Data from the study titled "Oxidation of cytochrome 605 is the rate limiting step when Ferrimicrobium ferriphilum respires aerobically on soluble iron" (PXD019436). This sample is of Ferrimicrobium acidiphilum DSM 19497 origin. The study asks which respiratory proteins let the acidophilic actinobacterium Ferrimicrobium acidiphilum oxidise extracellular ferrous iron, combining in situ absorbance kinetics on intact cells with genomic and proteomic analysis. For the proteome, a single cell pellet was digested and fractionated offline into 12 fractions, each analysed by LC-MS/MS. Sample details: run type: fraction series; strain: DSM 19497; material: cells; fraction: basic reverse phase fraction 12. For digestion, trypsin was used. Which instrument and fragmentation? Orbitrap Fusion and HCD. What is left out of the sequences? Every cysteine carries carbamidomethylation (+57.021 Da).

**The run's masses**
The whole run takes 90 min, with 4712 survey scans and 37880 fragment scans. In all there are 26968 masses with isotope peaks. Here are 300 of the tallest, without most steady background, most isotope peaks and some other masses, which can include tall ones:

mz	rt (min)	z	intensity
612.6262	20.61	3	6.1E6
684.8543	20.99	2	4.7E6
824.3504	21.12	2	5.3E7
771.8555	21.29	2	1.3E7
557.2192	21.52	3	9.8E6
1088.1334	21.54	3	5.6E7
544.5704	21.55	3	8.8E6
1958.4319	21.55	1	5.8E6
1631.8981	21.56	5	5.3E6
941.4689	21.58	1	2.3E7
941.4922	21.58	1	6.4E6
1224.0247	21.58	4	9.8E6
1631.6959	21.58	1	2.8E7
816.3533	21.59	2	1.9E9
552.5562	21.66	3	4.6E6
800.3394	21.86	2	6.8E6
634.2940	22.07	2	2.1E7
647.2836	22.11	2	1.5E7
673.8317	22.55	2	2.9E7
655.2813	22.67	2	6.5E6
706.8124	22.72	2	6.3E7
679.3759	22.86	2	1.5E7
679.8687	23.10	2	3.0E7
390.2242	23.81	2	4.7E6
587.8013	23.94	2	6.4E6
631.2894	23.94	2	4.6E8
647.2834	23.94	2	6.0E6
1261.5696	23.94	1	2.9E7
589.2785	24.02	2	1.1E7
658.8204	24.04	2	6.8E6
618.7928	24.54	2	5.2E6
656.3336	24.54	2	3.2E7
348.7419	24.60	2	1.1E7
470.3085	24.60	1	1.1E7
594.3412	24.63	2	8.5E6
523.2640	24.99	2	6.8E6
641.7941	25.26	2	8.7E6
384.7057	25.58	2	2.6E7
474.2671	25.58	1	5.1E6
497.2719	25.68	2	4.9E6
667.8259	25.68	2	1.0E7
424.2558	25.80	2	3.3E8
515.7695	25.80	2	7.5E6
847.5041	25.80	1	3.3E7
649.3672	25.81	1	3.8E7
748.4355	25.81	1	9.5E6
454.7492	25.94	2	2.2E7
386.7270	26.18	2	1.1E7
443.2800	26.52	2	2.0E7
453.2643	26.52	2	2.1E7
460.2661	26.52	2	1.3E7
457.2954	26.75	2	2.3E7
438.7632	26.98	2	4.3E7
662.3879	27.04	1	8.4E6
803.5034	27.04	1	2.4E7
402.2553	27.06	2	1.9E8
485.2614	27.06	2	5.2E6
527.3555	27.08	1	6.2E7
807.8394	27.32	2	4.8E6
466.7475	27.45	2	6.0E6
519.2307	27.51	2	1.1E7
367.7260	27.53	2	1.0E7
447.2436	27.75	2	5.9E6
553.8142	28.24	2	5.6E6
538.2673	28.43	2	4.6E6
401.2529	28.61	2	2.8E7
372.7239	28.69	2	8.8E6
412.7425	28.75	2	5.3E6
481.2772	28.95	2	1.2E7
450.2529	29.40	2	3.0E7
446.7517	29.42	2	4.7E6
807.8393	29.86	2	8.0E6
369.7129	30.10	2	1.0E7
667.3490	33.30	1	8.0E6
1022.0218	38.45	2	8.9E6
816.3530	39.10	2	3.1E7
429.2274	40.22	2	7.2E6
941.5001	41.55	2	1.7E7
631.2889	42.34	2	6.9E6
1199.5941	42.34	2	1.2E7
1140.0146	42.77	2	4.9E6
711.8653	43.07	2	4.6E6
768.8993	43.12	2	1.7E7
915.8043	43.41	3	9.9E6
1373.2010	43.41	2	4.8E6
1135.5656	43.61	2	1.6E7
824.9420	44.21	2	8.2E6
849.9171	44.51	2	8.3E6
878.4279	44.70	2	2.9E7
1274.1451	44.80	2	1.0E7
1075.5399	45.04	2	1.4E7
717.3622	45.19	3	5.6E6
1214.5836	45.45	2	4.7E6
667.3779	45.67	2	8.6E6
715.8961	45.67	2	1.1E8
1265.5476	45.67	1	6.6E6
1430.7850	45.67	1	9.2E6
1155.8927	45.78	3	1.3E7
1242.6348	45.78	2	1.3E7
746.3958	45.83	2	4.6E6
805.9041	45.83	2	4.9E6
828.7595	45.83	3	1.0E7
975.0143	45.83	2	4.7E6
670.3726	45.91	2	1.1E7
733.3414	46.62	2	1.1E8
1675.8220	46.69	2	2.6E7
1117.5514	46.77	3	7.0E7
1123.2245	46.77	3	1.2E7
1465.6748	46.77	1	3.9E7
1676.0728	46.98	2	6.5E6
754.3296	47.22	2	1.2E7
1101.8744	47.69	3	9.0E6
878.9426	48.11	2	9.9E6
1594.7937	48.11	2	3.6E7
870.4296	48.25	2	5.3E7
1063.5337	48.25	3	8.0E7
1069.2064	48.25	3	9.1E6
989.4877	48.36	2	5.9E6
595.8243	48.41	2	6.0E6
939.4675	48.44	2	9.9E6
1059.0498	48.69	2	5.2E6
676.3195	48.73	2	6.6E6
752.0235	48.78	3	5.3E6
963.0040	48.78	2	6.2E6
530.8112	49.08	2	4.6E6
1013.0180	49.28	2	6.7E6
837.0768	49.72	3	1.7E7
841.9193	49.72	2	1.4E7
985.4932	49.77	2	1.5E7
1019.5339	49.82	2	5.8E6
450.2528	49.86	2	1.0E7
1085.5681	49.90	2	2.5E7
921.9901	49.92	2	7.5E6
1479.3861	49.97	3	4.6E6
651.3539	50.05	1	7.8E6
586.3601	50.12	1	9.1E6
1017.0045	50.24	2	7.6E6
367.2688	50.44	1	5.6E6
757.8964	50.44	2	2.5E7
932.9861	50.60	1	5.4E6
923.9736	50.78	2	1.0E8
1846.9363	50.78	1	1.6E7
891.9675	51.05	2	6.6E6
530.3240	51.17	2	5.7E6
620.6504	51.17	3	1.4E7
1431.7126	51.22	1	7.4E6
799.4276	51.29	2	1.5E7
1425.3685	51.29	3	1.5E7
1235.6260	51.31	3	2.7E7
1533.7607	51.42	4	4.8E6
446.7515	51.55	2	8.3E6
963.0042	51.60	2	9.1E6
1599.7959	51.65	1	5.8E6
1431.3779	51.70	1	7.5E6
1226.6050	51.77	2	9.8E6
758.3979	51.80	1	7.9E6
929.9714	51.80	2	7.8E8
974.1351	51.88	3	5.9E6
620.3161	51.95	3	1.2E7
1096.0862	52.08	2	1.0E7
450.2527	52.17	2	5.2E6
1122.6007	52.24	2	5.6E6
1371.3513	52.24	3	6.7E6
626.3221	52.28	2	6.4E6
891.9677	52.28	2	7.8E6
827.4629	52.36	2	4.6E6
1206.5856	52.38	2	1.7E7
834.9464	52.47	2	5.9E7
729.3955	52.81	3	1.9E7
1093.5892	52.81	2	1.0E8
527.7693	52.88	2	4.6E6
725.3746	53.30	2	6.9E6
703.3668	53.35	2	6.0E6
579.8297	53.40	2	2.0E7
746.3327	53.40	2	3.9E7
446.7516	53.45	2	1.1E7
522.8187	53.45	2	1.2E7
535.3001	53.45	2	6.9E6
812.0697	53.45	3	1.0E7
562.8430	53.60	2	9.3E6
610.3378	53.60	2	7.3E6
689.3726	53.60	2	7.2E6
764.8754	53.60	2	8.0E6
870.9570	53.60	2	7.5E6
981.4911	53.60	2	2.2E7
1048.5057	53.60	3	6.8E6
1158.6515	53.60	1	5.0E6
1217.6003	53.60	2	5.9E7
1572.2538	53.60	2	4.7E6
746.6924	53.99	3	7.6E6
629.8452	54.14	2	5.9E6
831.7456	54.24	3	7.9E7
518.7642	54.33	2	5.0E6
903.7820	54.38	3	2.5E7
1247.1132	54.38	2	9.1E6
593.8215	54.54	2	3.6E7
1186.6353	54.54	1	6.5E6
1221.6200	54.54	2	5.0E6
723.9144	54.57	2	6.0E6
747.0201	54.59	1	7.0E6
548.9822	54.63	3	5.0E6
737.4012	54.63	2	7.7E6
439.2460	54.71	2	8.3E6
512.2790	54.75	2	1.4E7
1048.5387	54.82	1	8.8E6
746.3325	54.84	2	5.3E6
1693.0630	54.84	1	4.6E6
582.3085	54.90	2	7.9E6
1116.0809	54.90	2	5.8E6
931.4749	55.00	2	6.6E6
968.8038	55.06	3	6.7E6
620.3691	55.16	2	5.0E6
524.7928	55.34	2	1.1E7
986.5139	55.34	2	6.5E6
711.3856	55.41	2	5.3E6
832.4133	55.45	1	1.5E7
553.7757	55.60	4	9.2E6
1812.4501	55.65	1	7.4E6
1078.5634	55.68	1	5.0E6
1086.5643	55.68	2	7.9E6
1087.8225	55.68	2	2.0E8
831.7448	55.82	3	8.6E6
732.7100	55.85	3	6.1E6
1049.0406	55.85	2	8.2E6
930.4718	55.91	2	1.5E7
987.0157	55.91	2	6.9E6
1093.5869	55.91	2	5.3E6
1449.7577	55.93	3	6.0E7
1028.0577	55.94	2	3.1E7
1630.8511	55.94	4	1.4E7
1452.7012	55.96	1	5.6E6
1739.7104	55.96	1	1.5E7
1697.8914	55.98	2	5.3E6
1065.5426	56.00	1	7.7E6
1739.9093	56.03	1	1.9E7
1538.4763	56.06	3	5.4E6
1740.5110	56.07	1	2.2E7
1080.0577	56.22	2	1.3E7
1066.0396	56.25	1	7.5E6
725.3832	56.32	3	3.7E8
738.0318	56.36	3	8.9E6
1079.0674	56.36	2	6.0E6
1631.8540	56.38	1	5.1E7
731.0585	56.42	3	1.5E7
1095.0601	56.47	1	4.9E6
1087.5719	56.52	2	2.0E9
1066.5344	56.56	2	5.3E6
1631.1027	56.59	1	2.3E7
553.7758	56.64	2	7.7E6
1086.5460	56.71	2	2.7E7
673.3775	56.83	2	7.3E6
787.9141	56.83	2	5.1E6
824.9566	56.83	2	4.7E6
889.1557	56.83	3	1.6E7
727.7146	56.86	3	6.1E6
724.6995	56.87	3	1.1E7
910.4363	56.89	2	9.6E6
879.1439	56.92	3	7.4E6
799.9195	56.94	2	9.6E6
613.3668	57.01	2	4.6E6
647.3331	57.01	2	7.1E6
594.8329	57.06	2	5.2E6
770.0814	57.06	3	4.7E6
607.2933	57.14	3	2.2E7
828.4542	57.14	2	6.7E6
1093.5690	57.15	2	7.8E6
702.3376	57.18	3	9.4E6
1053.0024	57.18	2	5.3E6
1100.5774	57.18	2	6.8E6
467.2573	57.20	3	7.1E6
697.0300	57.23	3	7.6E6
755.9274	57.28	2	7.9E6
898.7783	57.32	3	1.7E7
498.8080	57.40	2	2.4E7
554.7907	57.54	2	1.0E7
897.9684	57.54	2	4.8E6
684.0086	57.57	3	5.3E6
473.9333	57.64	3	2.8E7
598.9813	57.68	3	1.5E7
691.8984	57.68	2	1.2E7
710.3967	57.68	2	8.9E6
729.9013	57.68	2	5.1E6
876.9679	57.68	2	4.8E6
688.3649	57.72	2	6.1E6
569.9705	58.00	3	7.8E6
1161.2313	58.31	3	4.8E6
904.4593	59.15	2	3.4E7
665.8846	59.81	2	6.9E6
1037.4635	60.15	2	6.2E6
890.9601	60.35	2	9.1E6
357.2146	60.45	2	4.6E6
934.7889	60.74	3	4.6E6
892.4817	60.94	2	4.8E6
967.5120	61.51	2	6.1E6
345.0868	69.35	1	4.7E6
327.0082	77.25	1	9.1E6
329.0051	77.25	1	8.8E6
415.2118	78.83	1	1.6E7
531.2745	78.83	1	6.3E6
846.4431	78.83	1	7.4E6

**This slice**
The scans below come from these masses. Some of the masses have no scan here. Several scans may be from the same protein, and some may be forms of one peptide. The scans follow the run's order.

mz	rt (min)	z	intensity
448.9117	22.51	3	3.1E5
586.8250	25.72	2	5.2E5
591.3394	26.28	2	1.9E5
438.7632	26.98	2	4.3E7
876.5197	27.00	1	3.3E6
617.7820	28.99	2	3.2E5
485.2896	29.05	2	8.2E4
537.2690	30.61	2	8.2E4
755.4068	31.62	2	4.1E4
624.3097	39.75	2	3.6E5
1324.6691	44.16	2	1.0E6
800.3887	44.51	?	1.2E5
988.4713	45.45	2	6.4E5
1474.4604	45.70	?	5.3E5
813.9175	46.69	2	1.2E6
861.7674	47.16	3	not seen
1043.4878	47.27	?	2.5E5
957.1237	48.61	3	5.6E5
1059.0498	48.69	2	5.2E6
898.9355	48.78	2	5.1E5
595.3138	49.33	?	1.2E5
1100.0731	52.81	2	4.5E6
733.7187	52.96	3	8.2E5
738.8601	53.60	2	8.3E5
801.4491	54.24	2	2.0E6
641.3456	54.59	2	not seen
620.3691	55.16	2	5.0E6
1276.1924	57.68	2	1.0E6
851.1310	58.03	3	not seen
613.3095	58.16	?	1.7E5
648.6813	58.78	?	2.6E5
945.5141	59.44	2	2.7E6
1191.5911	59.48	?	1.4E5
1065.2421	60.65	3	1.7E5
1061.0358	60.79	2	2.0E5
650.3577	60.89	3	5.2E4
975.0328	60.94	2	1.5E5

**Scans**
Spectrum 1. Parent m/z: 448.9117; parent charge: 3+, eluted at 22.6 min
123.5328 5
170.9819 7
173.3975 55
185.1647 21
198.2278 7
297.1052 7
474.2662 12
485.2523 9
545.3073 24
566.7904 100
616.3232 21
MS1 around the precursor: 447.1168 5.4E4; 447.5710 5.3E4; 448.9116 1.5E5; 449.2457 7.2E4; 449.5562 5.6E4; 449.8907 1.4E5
Annotation: y8++ 485.2523, y9++ +Y 566.7904, y10++ +V 616.3232, a2 185.1647
Proposed sequence: LVYNMARPPQR (good, 90%)

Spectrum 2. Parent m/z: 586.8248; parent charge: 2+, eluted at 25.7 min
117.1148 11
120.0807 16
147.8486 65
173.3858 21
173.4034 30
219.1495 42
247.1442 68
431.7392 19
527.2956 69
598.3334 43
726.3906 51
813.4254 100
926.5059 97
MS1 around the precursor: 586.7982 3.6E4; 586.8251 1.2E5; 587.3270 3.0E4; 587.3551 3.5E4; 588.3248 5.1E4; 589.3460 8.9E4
Annotation: y5 527.2956, y6 +A 598.3334, y7 +Q 726.3906, y8 +S 813.4254, y9 +L 926.5059, b2 +VF 247.1442, a2 219.1495, F immonium 120.0807
Proposed sequence: VFLSQAPTGPR (firm, 99%)

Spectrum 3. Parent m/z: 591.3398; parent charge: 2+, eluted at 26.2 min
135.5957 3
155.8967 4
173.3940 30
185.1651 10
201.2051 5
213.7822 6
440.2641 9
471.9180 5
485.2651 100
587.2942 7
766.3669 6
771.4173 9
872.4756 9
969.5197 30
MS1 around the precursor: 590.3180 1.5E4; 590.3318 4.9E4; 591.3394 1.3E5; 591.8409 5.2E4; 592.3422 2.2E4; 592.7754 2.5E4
Annotation: y4 440.2641, y5 +M[Oxidation] 587.2942, y7 +AL 771.4173, y8 +T 872.4756, y9 +P 969.5197, y9++ 485.2651, a2 185.1651
Proposed sequence: VIPTALM[Oxidation]PAPR (firm, 99%)

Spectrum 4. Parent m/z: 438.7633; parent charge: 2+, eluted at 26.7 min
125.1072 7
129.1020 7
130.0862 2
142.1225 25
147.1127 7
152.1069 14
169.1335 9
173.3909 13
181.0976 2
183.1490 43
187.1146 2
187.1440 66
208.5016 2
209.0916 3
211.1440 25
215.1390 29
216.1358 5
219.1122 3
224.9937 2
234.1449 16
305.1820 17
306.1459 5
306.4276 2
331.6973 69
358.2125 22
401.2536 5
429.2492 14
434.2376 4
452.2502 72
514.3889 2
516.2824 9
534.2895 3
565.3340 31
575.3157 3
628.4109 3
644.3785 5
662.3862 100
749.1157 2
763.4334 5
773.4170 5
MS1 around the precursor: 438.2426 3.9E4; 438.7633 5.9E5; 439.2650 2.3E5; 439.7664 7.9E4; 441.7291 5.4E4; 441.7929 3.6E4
Annotation: y1 +K 147.1127, y2 +S 234.1449, y3 +A 305.1820, y4 +F 452.2502, y5 +I 565.3340, y6 +P 662.3862, y6++ 331.6973, y7 +T 763.4334, b2 +LT 215.1390, y1-H2O 129.1020, y1-NH3 130.0862, y2-H2O 216.1358, y4-H2O 434.2376, y6-H2O 644.3785, a2 187.1440, PI-CO internal 183.1490, PI internal 211.1440, FA internal 219.1122, FAS internal 306.1459, PIF internal 358.2125, PIFA internal 429.2492, PIFAS internal 516.2824
Proposed sequence: LTPIFASK (firm, 99%)

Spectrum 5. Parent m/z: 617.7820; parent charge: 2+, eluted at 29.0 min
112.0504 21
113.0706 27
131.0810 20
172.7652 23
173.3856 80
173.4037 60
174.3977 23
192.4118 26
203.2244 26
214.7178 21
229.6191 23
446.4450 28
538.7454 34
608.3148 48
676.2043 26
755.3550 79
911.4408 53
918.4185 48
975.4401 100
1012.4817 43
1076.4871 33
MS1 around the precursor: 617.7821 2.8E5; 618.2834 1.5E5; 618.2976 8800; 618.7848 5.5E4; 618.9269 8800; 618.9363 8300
Annotation: y5 608.3148, y6 +M[Oxidation] 755.3550, y7 +Y 918.4185, y8 +G 975.4401, y9 +T 1076.4871, y9++ 538.7454, y8-CH4SO 911.4408, a2 131.0810
Proposed sequence: ASTGYM[Oxidation]AGFWK (good, 95%)

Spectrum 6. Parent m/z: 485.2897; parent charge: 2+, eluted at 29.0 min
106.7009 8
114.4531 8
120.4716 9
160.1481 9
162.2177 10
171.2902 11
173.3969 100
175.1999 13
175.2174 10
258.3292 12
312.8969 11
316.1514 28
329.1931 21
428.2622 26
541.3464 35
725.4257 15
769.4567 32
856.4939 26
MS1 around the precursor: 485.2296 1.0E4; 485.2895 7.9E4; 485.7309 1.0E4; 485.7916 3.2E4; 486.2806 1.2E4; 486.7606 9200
Annotation: y3 +PGR 329.1931, y4 +V 428.2622, y5 +L 541.3464, y7 +DL 769.4567, y8 +S 856.4939, b3 +ISD 316.1514
Proposed sequence: ISDLLVPGR (firm, 99%)

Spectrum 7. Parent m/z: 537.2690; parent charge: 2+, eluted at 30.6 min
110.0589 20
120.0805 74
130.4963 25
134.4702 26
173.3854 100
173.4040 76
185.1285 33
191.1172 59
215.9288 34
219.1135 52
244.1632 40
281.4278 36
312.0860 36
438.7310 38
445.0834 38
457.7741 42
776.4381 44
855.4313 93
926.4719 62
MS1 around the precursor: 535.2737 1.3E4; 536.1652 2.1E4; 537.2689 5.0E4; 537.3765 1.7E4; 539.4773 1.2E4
Annotation: y2 +PK 244.1632, y7 855.4313, y8 +A 926.4719, b2 +FA 219.1135, a2 191.1172, F immonium 120.0805
Proposed sequence: FADFVYSPK (good, 90%)

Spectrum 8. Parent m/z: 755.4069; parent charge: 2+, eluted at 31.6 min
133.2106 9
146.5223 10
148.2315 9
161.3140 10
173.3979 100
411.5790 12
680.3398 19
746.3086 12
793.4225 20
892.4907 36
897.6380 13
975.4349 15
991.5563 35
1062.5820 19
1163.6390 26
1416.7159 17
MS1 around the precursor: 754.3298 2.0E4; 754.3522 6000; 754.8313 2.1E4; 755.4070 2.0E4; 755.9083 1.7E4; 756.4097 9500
Annotation: y6 680.3398, y7 +L 793.4225, y8 +V 892.4907, y9 +V 991.5563, y10 +A 1062.5820, y11 +T 1163.6390
Proposed sequence: FAQTAVVLEGGYVR (good, 90%)

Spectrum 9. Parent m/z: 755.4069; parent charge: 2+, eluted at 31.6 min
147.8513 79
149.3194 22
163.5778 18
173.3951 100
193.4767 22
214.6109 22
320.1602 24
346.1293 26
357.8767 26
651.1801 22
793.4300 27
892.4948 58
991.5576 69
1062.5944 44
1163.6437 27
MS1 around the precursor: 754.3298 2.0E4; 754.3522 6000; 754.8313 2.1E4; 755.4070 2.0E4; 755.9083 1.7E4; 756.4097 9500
Same precursor as scan 8 and at about the same time. Recurring here: scan 8's y8, y9, y10 and y11.
Annotation: y8 892.4948, y9 +V 991.5576, y10 +A 1062.5944, y11 +T 1163.6437, GYV internal 320.1602
Proposed sequence: FAQTAVVLEGGYVR (good, 90%)

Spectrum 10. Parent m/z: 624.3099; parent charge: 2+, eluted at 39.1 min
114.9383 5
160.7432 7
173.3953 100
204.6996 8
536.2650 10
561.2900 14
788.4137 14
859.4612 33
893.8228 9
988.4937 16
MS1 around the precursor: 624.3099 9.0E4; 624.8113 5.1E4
Annotation: y5 561.2900, y7 +NI 788.4137, y8 +A 859.4612, y9 +E 988.4937, y10-H2O++ 536.2650
Proposed sequence: ASTEANIEVADK (good, 90%)

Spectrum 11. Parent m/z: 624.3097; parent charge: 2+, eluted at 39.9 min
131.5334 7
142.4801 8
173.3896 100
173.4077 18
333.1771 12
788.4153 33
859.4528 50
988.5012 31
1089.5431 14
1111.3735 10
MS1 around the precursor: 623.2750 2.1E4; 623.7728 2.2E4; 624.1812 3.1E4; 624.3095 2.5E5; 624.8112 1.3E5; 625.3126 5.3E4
The same precursor as scan 10. Recurring here: scan 10's y7, y8 and y9.
Annotation: y3 +ADK 333.1771, y7 788.4153, y8 +A 859.4528, y9 +E 988.5012, y10 +T 1089.5431
Proposed sequence: ASTEANIEVADK (good, 90%)

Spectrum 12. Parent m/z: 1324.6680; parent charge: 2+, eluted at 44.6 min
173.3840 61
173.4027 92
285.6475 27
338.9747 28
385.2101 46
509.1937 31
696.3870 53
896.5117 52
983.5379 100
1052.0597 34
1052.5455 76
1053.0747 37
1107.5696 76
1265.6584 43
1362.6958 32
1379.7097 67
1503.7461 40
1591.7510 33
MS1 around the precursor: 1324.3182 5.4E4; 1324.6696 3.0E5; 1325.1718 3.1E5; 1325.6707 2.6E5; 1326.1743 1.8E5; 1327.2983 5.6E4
Annotation: no assignments
Proposed sequence: no confident match

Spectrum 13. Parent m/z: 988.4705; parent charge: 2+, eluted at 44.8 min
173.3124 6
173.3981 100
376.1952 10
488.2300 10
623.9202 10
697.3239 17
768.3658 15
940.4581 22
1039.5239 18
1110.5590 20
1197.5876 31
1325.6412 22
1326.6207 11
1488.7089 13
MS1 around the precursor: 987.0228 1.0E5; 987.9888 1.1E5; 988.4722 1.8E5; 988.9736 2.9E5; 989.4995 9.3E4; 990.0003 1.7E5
Annotation: y3 +SNR 376.1952, y6 +SAY 697.3239, y7 +A 768.3658, y9 +TA 940.4581, y10 +V 1039.5239, y11 +A 1110.5590, y12 +S 1197.5876, y13 +Q 1325.6412, y14 +Y 1488.7089, b5 488.2300
Proposed sequence: DLSATYQSAVTAASAYSNR (firm, 99%)

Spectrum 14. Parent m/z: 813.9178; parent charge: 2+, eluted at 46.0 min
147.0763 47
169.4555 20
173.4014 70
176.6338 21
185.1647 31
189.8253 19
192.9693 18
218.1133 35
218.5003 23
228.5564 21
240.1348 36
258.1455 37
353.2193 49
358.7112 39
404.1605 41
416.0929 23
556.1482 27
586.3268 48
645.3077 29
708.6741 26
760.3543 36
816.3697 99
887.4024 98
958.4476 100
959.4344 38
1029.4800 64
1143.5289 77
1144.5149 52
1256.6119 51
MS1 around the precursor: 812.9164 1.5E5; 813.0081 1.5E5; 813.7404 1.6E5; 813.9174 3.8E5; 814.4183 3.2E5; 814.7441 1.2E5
Annotation: y3 +HTM[Oxidation] 404.1605, y6 +GIA 645.3077, y8 +GN 816.3697, y9 +A 887.4024, y10 +A 958.4476, y11 +A 1029.4800, y12 +N 1143.5289, y13 +L 1256.6119, b3 +AVS 258.1455, b3-H2O 240.1348, b4-H2O 353.2193
Proposed sequence: AVSLLNAAAGNGIAHTM[Oxidation] (good, 85%); AVSLLNAAAGNGIAH[Oxidation]TM (speculative, 15%)
The doubt is over which residue is modified.

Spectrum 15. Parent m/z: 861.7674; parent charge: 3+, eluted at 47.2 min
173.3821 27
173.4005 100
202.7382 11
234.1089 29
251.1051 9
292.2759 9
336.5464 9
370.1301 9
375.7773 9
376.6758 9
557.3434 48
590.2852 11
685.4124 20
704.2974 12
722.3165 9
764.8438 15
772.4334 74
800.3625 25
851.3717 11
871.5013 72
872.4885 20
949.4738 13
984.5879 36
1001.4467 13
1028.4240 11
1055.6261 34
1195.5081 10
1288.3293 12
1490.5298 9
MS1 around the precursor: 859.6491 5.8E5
Annotation: y5 557.3434, y6 +Q 685.4124, y7 +S 772.4334, y8 +V 871.5013, y9 +L 984.5879, y10 +A 1055.6261, b9 949.4738, YS internal 251.1051
Proposed sequence: LTNLGYSEAYCQQALVSQPTLAR (good, 90%)

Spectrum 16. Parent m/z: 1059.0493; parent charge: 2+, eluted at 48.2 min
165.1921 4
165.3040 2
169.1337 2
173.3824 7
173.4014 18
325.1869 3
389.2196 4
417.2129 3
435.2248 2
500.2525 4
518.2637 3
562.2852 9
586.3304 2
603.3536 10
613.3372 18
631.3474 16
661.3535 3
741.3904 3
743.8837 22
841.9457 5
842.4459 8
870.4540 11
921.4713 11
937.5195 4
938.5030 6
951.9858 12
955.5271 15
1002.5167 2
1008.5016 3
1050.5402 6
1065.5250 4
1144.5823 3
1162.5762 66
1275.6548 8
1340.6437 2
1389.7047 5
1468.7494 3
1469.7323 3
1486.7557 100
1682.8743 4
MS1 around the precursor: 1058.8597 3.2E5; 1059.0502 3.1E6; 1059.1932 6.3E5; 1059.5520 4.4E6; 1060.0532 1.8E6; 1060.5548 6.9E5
Annotation: no assignments
Proposed sequence: no confident match

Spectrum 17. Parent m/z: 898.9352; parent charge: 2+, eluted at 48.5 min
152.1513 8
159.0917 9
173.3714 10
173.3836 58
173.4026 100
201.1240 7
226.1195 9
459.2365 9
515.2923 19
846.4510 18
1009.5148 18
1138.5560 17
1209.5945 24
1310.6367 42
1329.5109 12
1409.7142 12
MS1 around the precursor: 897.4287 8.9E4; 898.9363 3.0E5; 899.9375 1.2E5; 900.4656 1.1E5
Annotation: y5 515.2923, y8 +AM[Oxidation]L 846.4510, y9 +Y 1009.5148, y10 +E 1138.5560, y11 +A 1209.5945, y12 +T 1310.6367, y13 +V 1409.7142, VT internal 201.1240, W immonium 159.0917
Proposed sequence: GSGWVTAEYAM[Oxidation]LPAATR (good, 90%)

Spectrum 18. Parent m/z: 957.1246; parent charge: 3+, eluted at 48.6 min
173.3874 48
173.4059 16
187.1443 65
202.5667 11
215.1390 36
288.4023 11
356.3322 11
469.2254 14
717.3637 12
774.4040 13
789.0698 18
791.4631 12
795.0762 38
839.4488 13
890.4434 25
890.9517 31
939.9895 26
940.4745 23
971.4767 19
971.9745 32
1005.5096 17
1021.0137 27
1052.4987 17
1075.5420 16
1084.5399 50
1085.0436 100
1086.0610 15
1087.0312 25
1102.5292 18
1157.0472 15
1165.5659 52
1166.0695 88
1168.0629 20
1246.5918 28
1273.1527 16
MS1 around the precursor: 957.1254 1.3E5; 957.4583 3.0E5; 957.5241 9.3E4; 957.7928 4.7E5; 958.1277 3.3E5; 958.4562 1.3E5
Annotation: no assignments
Proposed sequence: not identified

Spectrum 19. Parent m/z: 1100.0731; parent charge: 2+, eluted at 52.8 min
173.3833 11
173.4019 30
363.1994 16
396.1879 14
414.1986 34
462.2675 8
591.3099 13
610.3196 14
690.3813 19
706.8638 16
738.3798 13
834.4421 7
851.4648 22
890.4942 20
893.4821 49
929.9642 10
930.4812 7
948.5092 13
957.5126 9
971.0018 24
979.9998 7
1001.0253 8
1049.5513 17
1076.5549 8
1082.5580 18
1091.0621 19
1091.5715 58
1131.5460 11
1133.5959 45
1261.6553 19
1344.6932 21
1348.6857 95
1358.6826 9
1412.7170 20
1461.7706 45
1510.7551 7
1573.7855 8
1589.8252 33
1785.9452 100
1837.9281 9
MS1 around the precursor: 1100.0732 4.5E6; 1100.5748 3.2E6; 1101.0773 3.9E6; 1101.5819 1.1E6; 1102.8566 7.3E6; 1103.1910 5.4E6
Annotation: y3 +TSR 363.1994, y4 +V 462.2675, y5 +E 591.3099, y6 +V 690.3813, y8 +SI 890.4942, y10 +GW 1133.5959, y11 +Q 1261.6553, y12 +S 1348.6857, y13 +I 1461.7706, y14 +Q 1589.8252, y16 +PV 1785.9452, y16++ 893.4821, y17++ +Q 957.5126, y18++ +S 1001.0253, y19++ +P 1049.5513, b4 414.1986, b6 +PV 610.3196, b7 +Q 738.3798, b8 +I 851.4648, y17-H2O++ 948.5092, b4-H2O 396.1879, b8-NH3 834.4421, p-H2O++ 1091.0621, p-NH3++ 1091.5715
Proposed sequence: TPSQPVQISQGWSIVEVTSR (firm, 99%)

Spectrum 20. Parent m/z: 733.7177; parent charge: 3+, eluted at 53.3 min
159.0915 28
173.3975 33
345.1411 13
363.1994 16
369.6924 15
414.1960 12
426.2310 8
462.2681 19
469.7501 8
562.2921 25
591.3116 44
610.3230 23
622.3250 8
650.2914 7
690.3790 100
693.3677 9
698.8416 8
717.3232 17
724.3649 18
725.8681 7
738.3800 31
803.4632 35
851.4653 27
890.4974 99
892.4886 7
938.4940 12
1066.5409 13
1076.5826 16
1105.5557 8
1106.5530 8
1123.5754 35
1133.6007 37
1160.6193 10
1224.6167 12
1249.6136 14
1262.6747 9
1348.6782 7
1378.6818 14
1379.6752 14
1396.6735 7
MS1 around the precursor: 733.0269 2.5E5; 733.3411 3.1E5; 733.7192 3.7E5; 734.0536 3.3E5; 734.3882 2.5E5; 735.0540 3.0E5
The same neutral mass as scan 19, in a different charge state and at about the same time. Shared peaks include scan 19's b8, y3, y4, y5, y6, y8, y10 and y12.
Annotation: y3 +TSR 363.1994, y4 +V 462.2681, y5 +E 591.3116, y6 +V 690.3790, y7 +I 803.4632, y8 +S 890.4974, y9 +W 1076.5826, y10 +G 1133.6007, y12 +SQ 1348.6782, b4 414.1960, b6 +PV 610.3230, b7 +Q 738.3800, b8 +I 851.4653, b9 +S 938.4940, b11 +QG 1123.5754, b13 +WS 1396.6735, y11-H2O++ 622.3250, b11-H2O 1105.5557, b11-NH3 1106.5530, b13-H2O 1378.6818, b13-NH3 1379.6752, W immonium 159.0915
Proposed sequence: TPSQPVQISQGWSIVEVTSR (good, 85%); PTSQPVQISQGWSIVEVTSR (speculative, 10%)
These differ by one swap of neighbours.

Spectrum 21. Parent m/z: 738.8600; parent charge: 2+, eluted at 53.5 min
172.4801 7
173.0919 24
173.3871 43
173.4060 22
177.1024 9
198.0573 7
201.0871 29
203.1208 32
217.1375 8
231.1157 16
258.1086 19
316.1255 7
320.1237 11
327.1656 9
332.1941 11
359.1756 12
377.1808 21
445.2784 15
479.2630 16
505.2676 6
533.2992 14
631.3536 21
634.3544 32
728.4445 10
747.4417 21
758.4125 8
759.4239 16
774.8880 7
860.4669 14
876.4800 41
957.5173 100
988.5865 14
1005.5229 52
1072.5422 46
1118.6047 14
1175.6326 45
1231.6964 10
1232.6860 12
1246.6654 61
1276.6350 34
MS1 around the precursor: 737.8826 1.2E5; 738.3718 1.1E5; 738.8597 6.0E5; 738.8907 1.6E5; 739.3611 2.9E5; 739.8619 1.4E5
Annotation: y3 +NAK 332.1941, y4 +L 445.2784, y5 +W 631.3536, y6 +Q 759.4239, y7 +T 860.4669, y8 +P 957.5173, y8++ 479.2630, y9 +D 1072.5422, y11 +GF 1276.6350, b2 +AE 201.0871, b3 +G 258.1086, a2 173.0919, GFD internal 320.1237, PTQ internal 327.1656
Proposed sequence: AEGFDPTQWLNAK (firm, 99%)
Probably mixed in: MVAGLEEITSGTLR (2+, m/z 738.89): b2 231.1157, b4 359.1756, y6 634.3544, y7 747.4417, y8 876.4800, y9 1005.5229, y10 1118.6047, y11 1175.6326, y12 1246.6654

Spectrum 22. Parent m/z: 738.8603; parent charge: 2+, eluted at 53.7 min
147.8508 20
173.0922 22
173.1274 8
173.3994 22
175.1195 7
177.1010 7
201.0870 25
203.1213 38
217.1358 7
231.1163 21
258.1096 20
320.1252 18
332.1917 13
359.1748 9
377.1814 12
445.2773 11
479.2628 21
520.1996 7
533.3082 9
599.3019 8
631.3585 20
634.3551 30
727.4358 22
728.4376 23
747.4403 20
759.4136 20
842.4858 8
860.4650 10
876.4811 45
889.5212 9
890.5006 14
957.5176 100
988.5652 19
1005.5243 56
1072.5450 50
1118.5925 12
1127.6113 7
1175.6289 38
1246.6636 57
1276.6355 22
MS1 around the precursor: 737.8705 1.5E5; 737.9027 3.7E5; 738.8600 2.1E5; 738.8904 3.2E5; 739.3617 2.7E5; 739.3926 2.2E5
Same precursor as scan 21 and at about the same time. Recurring here: that scan's y4, y5, y6, y7, y8, y8++, y9 and y11.
Annotation: y3 +NAK 332.1917, y4 +L 445.2773, y5 +W 631.3585, y6 +Q 759.4136, y7 +T 860.4650, y8 +P 957.5176, y8++ 479.2628, y9 +D 1072.5450, y11 +GF 1276.6355, b2 +AE 201.0870, b3 +G 258.1096, b5 +FD 520.1996, a2 173.0922, GFD internal 320.1252
Proposed sequence: AEGFDPTQWLNAK (firm, 99%)
Probably mixed in: MVAGLEEITSGTLR (2+, m/z 738.89): y1 175.1195, b2 231.1163, b4 359.1748, y5 533.3082, y6 634.3551, y7 747.4403, y8 876.4811, y9 1005.5243, y11 1175.6289, y12 1246.6636

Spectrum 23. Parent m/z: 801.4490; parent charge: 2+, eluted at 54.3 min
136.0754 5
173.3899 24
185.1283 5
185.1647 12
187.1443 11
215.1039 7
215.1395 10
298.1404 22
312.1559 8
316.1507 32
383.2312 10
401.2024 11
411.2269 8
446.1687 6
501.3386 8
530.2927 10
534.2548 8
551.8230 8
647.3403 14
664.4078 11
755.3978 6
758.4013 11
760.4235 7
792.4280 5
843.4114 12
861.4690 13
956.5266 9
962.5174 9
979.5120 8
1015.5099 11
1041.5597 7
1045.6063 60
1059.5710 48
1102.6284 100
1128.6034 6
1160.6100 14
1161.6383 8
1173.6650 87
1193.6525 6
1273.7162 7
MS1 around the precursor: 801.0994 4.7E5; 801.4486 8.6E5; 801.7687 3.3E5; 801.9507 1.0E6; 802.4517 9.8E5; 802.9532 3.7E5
Annotation: y5 501.3386, y6 +Y 664.4078, y10 1045.6063, y11 +G 1102.6284, y11++ 551.8230, y12 +A 1173.6650, b2 +VD 215.1039, b3 +T 316.1507, b3-H2O 298.1404, b4-H2O 411.2269, TI-CO internal 187.1443, TI internal 215.1395, DTIA internal 401.2024, Y immonium 136.0754
Proposed sequence: VDTIAGPGNLYVALAK (good, 90%)
Probably mixed in: LATSSAALQDGLLTPTTIINDTGK (3+, m/z 801.10): b2 185.1283, y5 534.2548, y6 647.3403, y7 760.4235, y8 861.4690, y9 962.5174, b11 1015.5099, y10 1059.5710

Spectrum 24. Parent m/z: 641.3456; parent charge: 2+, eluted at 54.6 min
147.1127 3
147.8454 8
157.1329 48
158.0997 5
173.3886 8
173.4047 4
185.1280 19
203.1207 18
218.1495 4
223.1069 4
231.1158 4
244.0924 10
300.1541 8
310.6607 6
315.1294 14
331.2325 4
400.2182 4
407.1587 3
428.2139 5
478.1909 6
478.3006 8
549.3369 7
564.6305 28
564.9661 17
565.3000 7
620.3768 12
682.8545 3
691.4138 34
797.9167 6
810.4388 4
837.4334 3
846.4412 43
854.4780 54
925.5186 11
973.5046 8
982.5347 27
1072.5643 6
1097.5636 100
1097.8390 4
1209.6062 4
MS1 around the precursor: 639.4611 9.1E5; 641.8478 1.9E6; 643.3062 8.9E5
Annotation: y1 +K 147.1127, y2 +A 218.1495, y3 +L 331.2325, y4 +F 478.3006, y5 +A 549.3369, y6 +A 620.3768, y7 +A 691.4138, y8 +Y 854.4780, y9 +A 925.5186, y10 +G 982.5347, y11 +D 1097.5636, b2 +AI 185.1280, b3 +D 300.1541, b5 +GA 428.2139, a2 157.1329, a5 400.2182, DGA internal 244.0924, DGAY internal 407.1587
Proposed sequence: AIDGAYAAAFLAK (firm, 99%)

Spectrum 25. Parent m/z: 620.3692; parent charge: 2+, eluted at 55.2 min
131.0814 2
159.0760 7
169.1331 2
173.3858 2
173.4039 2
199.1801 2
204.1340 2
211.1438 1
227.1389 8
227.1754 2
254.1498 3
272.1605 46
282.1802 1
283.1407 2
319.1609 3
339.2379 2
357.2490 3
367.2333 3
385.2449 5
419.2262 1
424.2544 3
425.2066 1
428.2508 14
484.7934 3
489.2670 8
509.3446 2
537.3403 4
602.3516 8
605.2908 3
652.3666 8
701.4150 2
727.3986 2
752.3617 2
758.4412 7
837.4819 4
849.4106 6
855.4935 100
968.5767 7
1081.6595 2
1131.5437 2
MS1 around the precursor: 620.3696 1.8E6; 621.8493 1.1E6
Annotation: y2 +GK 204.1340, y3 +D 319.1609, y5 +GI 489.2670, y6 +I 602.3516, y7 +V 701.4150, y8 +G 758.4412, y9 +P 855.4935, y9++ 428.2508, y10 +L 968.5767, y10++ 484.7934, y11 +L 1081.6595, b2 +SA 159.0760, b3 +L 272.1605, b4 +L 385.2449, y9-H2O 837.4819, b3-H2O 254.1498, b4-H2O 367.2333, a2 131.0814, a4 357.2490, LL-CO internal 199.1801, LP internal 211.1438, LL internal 227.1754, PGVIG internal 424.2544, PGVIGI internal 537.3403
Proposed sequence: SALLPGVIGIDGK (firm, 99%)

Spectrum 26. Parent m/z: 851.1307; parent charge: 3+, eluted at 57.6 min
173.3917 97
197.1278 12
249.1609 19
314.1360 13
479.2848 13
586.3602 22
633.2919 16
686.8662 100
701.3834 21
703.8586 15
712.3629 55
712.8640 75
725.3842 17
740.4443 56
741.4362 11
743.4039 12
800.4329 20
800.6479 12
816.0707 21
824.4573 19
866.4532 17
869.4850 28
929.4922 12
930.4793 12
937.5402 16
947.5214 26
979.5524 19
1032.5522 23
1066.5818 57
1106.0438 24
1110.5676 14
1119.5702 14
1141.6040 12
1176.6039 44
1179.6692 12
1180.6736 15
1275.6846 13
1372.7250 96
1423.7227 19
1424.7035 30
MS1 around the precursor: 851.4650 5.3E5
Annotation: y6 740.4443, y7 +E 869.4850, y8 +Y 1032.5522, y9 +S 1119.5702, y10 +G 1176.6039, y11 +V 1275.6846, y12 +P 1372.7250, y12++ 686.8662, y13++ +I 743.4039, b7 725.3842, b8 +V 824.4573, b9 +L 937.5402, b10 +E 1066.5818, b11 +I 1179.6692, PV internal 197.1278, PVGSYE internal 633.2919, b11 isotope 1180.6736
Proposed sequence: ISPQVAEVLEIPVGSYEPNQLIR (firm, 99%)

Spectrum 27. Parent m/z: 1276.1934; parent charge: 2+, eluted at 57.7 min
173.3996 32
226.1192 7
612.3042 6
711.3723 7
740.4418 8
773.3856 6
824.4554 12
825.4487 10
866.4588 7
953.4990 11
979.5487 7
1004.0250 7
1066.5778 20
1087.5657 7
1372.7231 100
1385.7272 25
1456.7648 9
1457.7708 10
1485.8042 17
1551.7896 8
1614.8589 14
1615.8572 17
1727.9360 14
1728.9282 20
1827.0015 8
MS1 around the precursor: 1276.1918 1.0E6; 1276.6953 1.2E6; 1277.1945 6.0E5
The same neutral mass as scan 26, in a different charge state and at about the same time. The peaks in common include that scan's b8, b10, y6 and y12.
Annotation: y6 740.4418, y12 1372.7231, y13 +I 1485.8042, y14 +E 1614.8589, y15 +L 1727.9360, y16 +V 1827.0015, b8 824.4554, b10 +LE 1066.5778, PQ internal 226.1192, y14 isotope 1615.8572, y15 isotope 1728.9282
Proposed sequence: ISPQVAEVLEIPVGSYEPNQLIR (good, 90%)

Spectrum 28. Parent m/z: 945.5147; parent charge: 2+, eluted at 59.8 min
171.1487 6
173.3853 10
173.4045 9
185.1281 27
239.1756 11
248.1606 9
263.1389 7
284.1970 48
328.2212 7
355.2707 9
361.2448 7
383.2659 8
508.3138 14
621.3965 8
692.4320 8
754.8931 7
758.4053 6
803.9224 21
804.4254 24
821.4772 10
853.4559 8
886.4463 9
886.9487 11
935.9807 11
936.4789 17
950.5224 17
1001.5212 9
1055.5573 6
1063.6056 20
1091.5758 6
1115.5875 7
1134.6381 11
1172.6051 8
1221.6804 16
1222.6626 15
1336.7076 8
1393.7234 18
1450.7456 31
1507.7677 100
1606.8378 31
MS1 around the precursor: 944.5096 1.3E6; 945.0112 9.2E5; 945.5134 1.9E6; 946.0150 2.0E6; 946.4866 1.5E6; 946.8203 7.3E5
Annotation: y2 +TK 248.1606, y3 +L 361.2448, y4 +F 508.3138, y5 +L 621.3965, y6 +A 692.4320, y7 +E 821.4772, y8 +E 950.5224, y9 +L 1063.6056, y10 +A 1134.6381, y11 +S 1221.6804, y12 +D 1336.7076, y13 +G 1393.7234, y14 +G 1450.7456, y15 +G 1507.7677, y16 +V 1606.8378, y16++ 803.9224, y17++ +V 853.4559, b2 +IA 185.1281, b3 +V 284.1970, b4 +V 383.2659, a4 355.2707, y16++ isotope 804.4254
Proposed sequence: IAVVGGGDSALEEALFLTK (firm, 99%)

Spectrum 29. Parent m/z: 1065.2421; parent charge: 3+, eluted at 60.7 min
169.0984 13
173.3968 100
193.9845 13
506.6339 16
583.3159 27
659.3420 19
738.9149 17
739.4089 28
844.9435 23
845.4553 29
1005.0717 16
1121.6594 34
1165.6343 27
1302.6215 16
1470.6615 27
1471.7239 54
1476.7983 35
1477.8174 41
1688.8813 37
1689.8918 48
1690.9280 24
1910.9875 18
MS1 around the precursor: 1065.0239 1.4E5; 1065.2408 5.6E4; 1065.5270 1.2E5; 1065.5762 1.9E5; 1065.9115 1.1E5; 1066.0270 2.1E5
Annotation: y10 1121.6594, y13 +PEE 1476.7983, y13++ 738.9149, y15 +PD 1688.8813, y15++ 844.9435, b13 1165.6343, y15 isotope 1689.8918
Proposed sequence: AGVGQPSELALAALLNPDPEEPLEIVVAQPR (tentative, 60%)

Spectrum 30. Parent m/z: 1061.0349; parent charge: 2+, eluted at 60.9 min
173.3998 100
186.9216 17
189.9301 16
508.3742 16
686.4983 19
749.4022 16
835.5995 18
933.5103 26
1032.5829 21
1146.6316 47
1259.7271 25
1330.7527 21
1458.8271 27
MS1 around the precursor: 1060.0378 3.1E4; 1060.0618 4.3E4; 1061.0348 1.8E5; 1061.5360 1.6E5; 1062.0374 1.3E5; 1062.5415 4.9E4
Annotation: y8 933.5103, y9 +V 1032.5829, y10 +N 1146.6316, y11 +I 1259.7271, y12 +A 1330.7527, y13 +Q 1458.8271
Proposed sequence: GEEEAFQAINVELFNAIAR (good, 90%)

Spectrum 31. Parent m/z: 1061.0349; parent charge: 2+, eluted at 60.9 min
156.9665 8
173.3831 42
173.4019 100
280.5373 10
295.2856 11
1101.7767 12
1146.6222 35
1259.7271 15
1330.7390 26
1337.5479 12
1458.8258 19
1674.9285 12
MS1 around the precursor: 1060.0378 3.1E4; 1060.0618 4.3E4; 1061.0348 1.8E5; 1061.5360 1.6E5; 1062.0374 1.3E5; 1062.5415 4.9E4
Same precursor as scan 30 and at about the same time. The peaks in common include that scan's y10, y11, y12 and y13.
Annotation: y10 1146.6222, y11 +I 1259.7271, y12 +A 1330.7390, y13 +Q 1458.8258
Proposed sequence: GEEEAFQAINVELFNAIAR (tentative, 60%)

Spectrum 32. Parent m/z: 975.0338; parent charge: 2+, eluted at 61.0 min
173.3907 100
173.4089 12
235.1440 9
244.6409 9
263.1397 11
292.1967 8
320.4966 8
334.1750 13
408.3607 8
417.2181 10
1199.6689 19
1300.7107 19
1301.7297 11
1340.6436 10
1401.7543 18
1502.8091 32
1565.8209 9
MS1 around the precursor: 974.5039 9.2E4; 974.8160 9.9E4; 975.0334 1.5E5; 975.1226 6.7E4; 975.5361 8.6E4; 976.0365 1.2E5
Annotation: y10 1199.6689, y11 +T 1300.7107, y12 +T 1401.7543, y13 +T 1502.8091, b2 +VY 263.1397, b3 +A 334.1750, a2 235.1440
Proposed sequence: VYAITTTGEEELLQLLR (good, 90%)

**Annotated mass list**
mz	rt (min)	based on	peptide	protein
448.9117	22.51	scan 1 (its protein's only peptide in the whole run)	LVYNMARPPQR	Phosphodiester glycosidase domain-containing protein (A0A0D8FYJ1) (rests on one peptide)
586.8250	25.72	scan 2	VFLSQAPTGPR	gdhB
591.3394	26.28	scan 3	VIPTALM[Oxidation]PAPR	folB
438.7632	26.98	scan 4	LTPIFASK	Uncharacterized protein (A0A0D8FWQ7)
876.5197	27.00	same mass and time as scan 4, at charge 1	LTPIFASK	Uncharacterized protein (A0A0D8FWQ7)
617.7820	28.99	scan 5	ASTGYM[Oxidation]AGFWK	Uncharacterized protein (A0A0D8FU75)
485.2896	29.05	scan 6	ISDLLVPGR	gdhB
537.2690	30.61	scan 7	FADFVYSPK	phnS
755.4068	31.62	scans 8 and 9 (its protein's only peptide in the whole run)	FAQTAVVLEGGYVR	livF4 (rests on one peptide)
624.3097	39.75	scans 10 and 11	ASTEANIEVADK	gdhB
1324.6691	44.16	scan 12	unassigned	-
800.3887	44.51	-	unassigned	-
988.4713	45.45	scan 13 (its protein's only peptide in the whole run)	DLSATYQSAVTAASAYSNR	DegV domain-containing protein (A0A0D8FT53) (rests on one peptide)
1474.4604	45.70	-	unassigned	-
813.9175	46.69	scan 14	AVSLLNAAAGNGIAHTM[Oxidation] (site uncertain)	Uncharacterized protein (A0A0D8FU75)
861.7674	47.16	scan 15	LTNLGYSEAYCQQALVSQPTLAR	gdhB
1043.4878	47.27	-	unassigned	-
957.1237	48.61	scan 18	unassigned	-
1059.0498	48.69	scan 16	unassigned	-
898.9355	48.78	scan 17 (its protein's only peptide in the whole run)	GSGWVTAEYAM[Oxidation]LPAATR	rph (rests on one peptide)
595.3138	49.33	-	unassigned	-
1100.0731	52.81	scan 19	TPSQPVQISQGWSIVEVTSR	prsA
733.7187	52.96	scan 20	TPSQPVQISQGWSIVEVTSR	prsA
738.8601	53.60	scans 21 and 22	AEGFDPTQWLNAK	fabF2
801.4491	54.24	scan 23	VDTIAGPGNLYVALAK	hisD
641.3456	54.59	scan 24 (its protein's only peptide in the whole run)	AIDGAYAAAFLAK	sucB (rests on one peptide)
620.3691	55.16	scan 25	SALLPGVIGIDGK	phnS
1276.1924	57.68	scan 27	ISPQVAEVLEIPVGSYEPNQLIR	gdhB
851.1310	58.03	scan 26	ISPQVAEVLEIPVGSYEPNQLIR	gdhB
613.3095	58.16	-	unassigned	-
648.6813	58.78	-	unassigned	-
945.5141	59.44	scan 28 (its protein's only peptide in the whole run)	IAVVGGGDSALEEALFLTK	trxB (rests on one peptide)
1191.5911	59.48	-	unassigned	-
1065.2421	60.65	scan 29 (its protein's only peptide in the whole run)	AGVGQPSELALAALLNPDPEEPLEIVVAQPR (uncertain)	rdmC, if the peptide is right (rests on one peptide)
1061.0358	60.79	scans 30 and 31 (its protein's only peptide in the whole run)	GEEEAFQAINVELFNAIAR	paaF2 (rests on one peptide)
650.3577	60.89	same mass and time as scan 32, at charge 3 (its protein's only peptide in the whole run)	VYAITTTGEEELLQLLR	Transcriptional regulator PadR-like family protein (A0A0D8FTL1) (rests on one peptide)
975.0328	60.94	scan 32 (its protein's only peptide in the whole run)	VYAITTTGEEELLQLLR	Transcriptional regulator PadR-like family protein (A0A0D8FTL1) (rests on one peptide)

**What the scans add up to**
- Scans 2, 6, 10, 11, 15, 26 and 27: 5 peptides of NAD-specific glutamate dehydrogenase (gdhB, A0A0D8FYP6). These scans cover residues 391-401, 658-680, 1037-1059, 1080-1091 and 1441-1449 of its 1555 residues.
- Scans 5 and 14: 2 peptides of Uncharacterized protein (FEAC_24950, A0A0D8FU75). These scans cover residues 127-143 and 213-223 of its 226 residues.
- Scans 7 and 25: 2 peptides of Putative 2-aminoethylphosphonate-binding periplasmic protein (phnS, A0A0D8FUI5). These scans cover residues 261-273 and 285-293 of its 355 residues.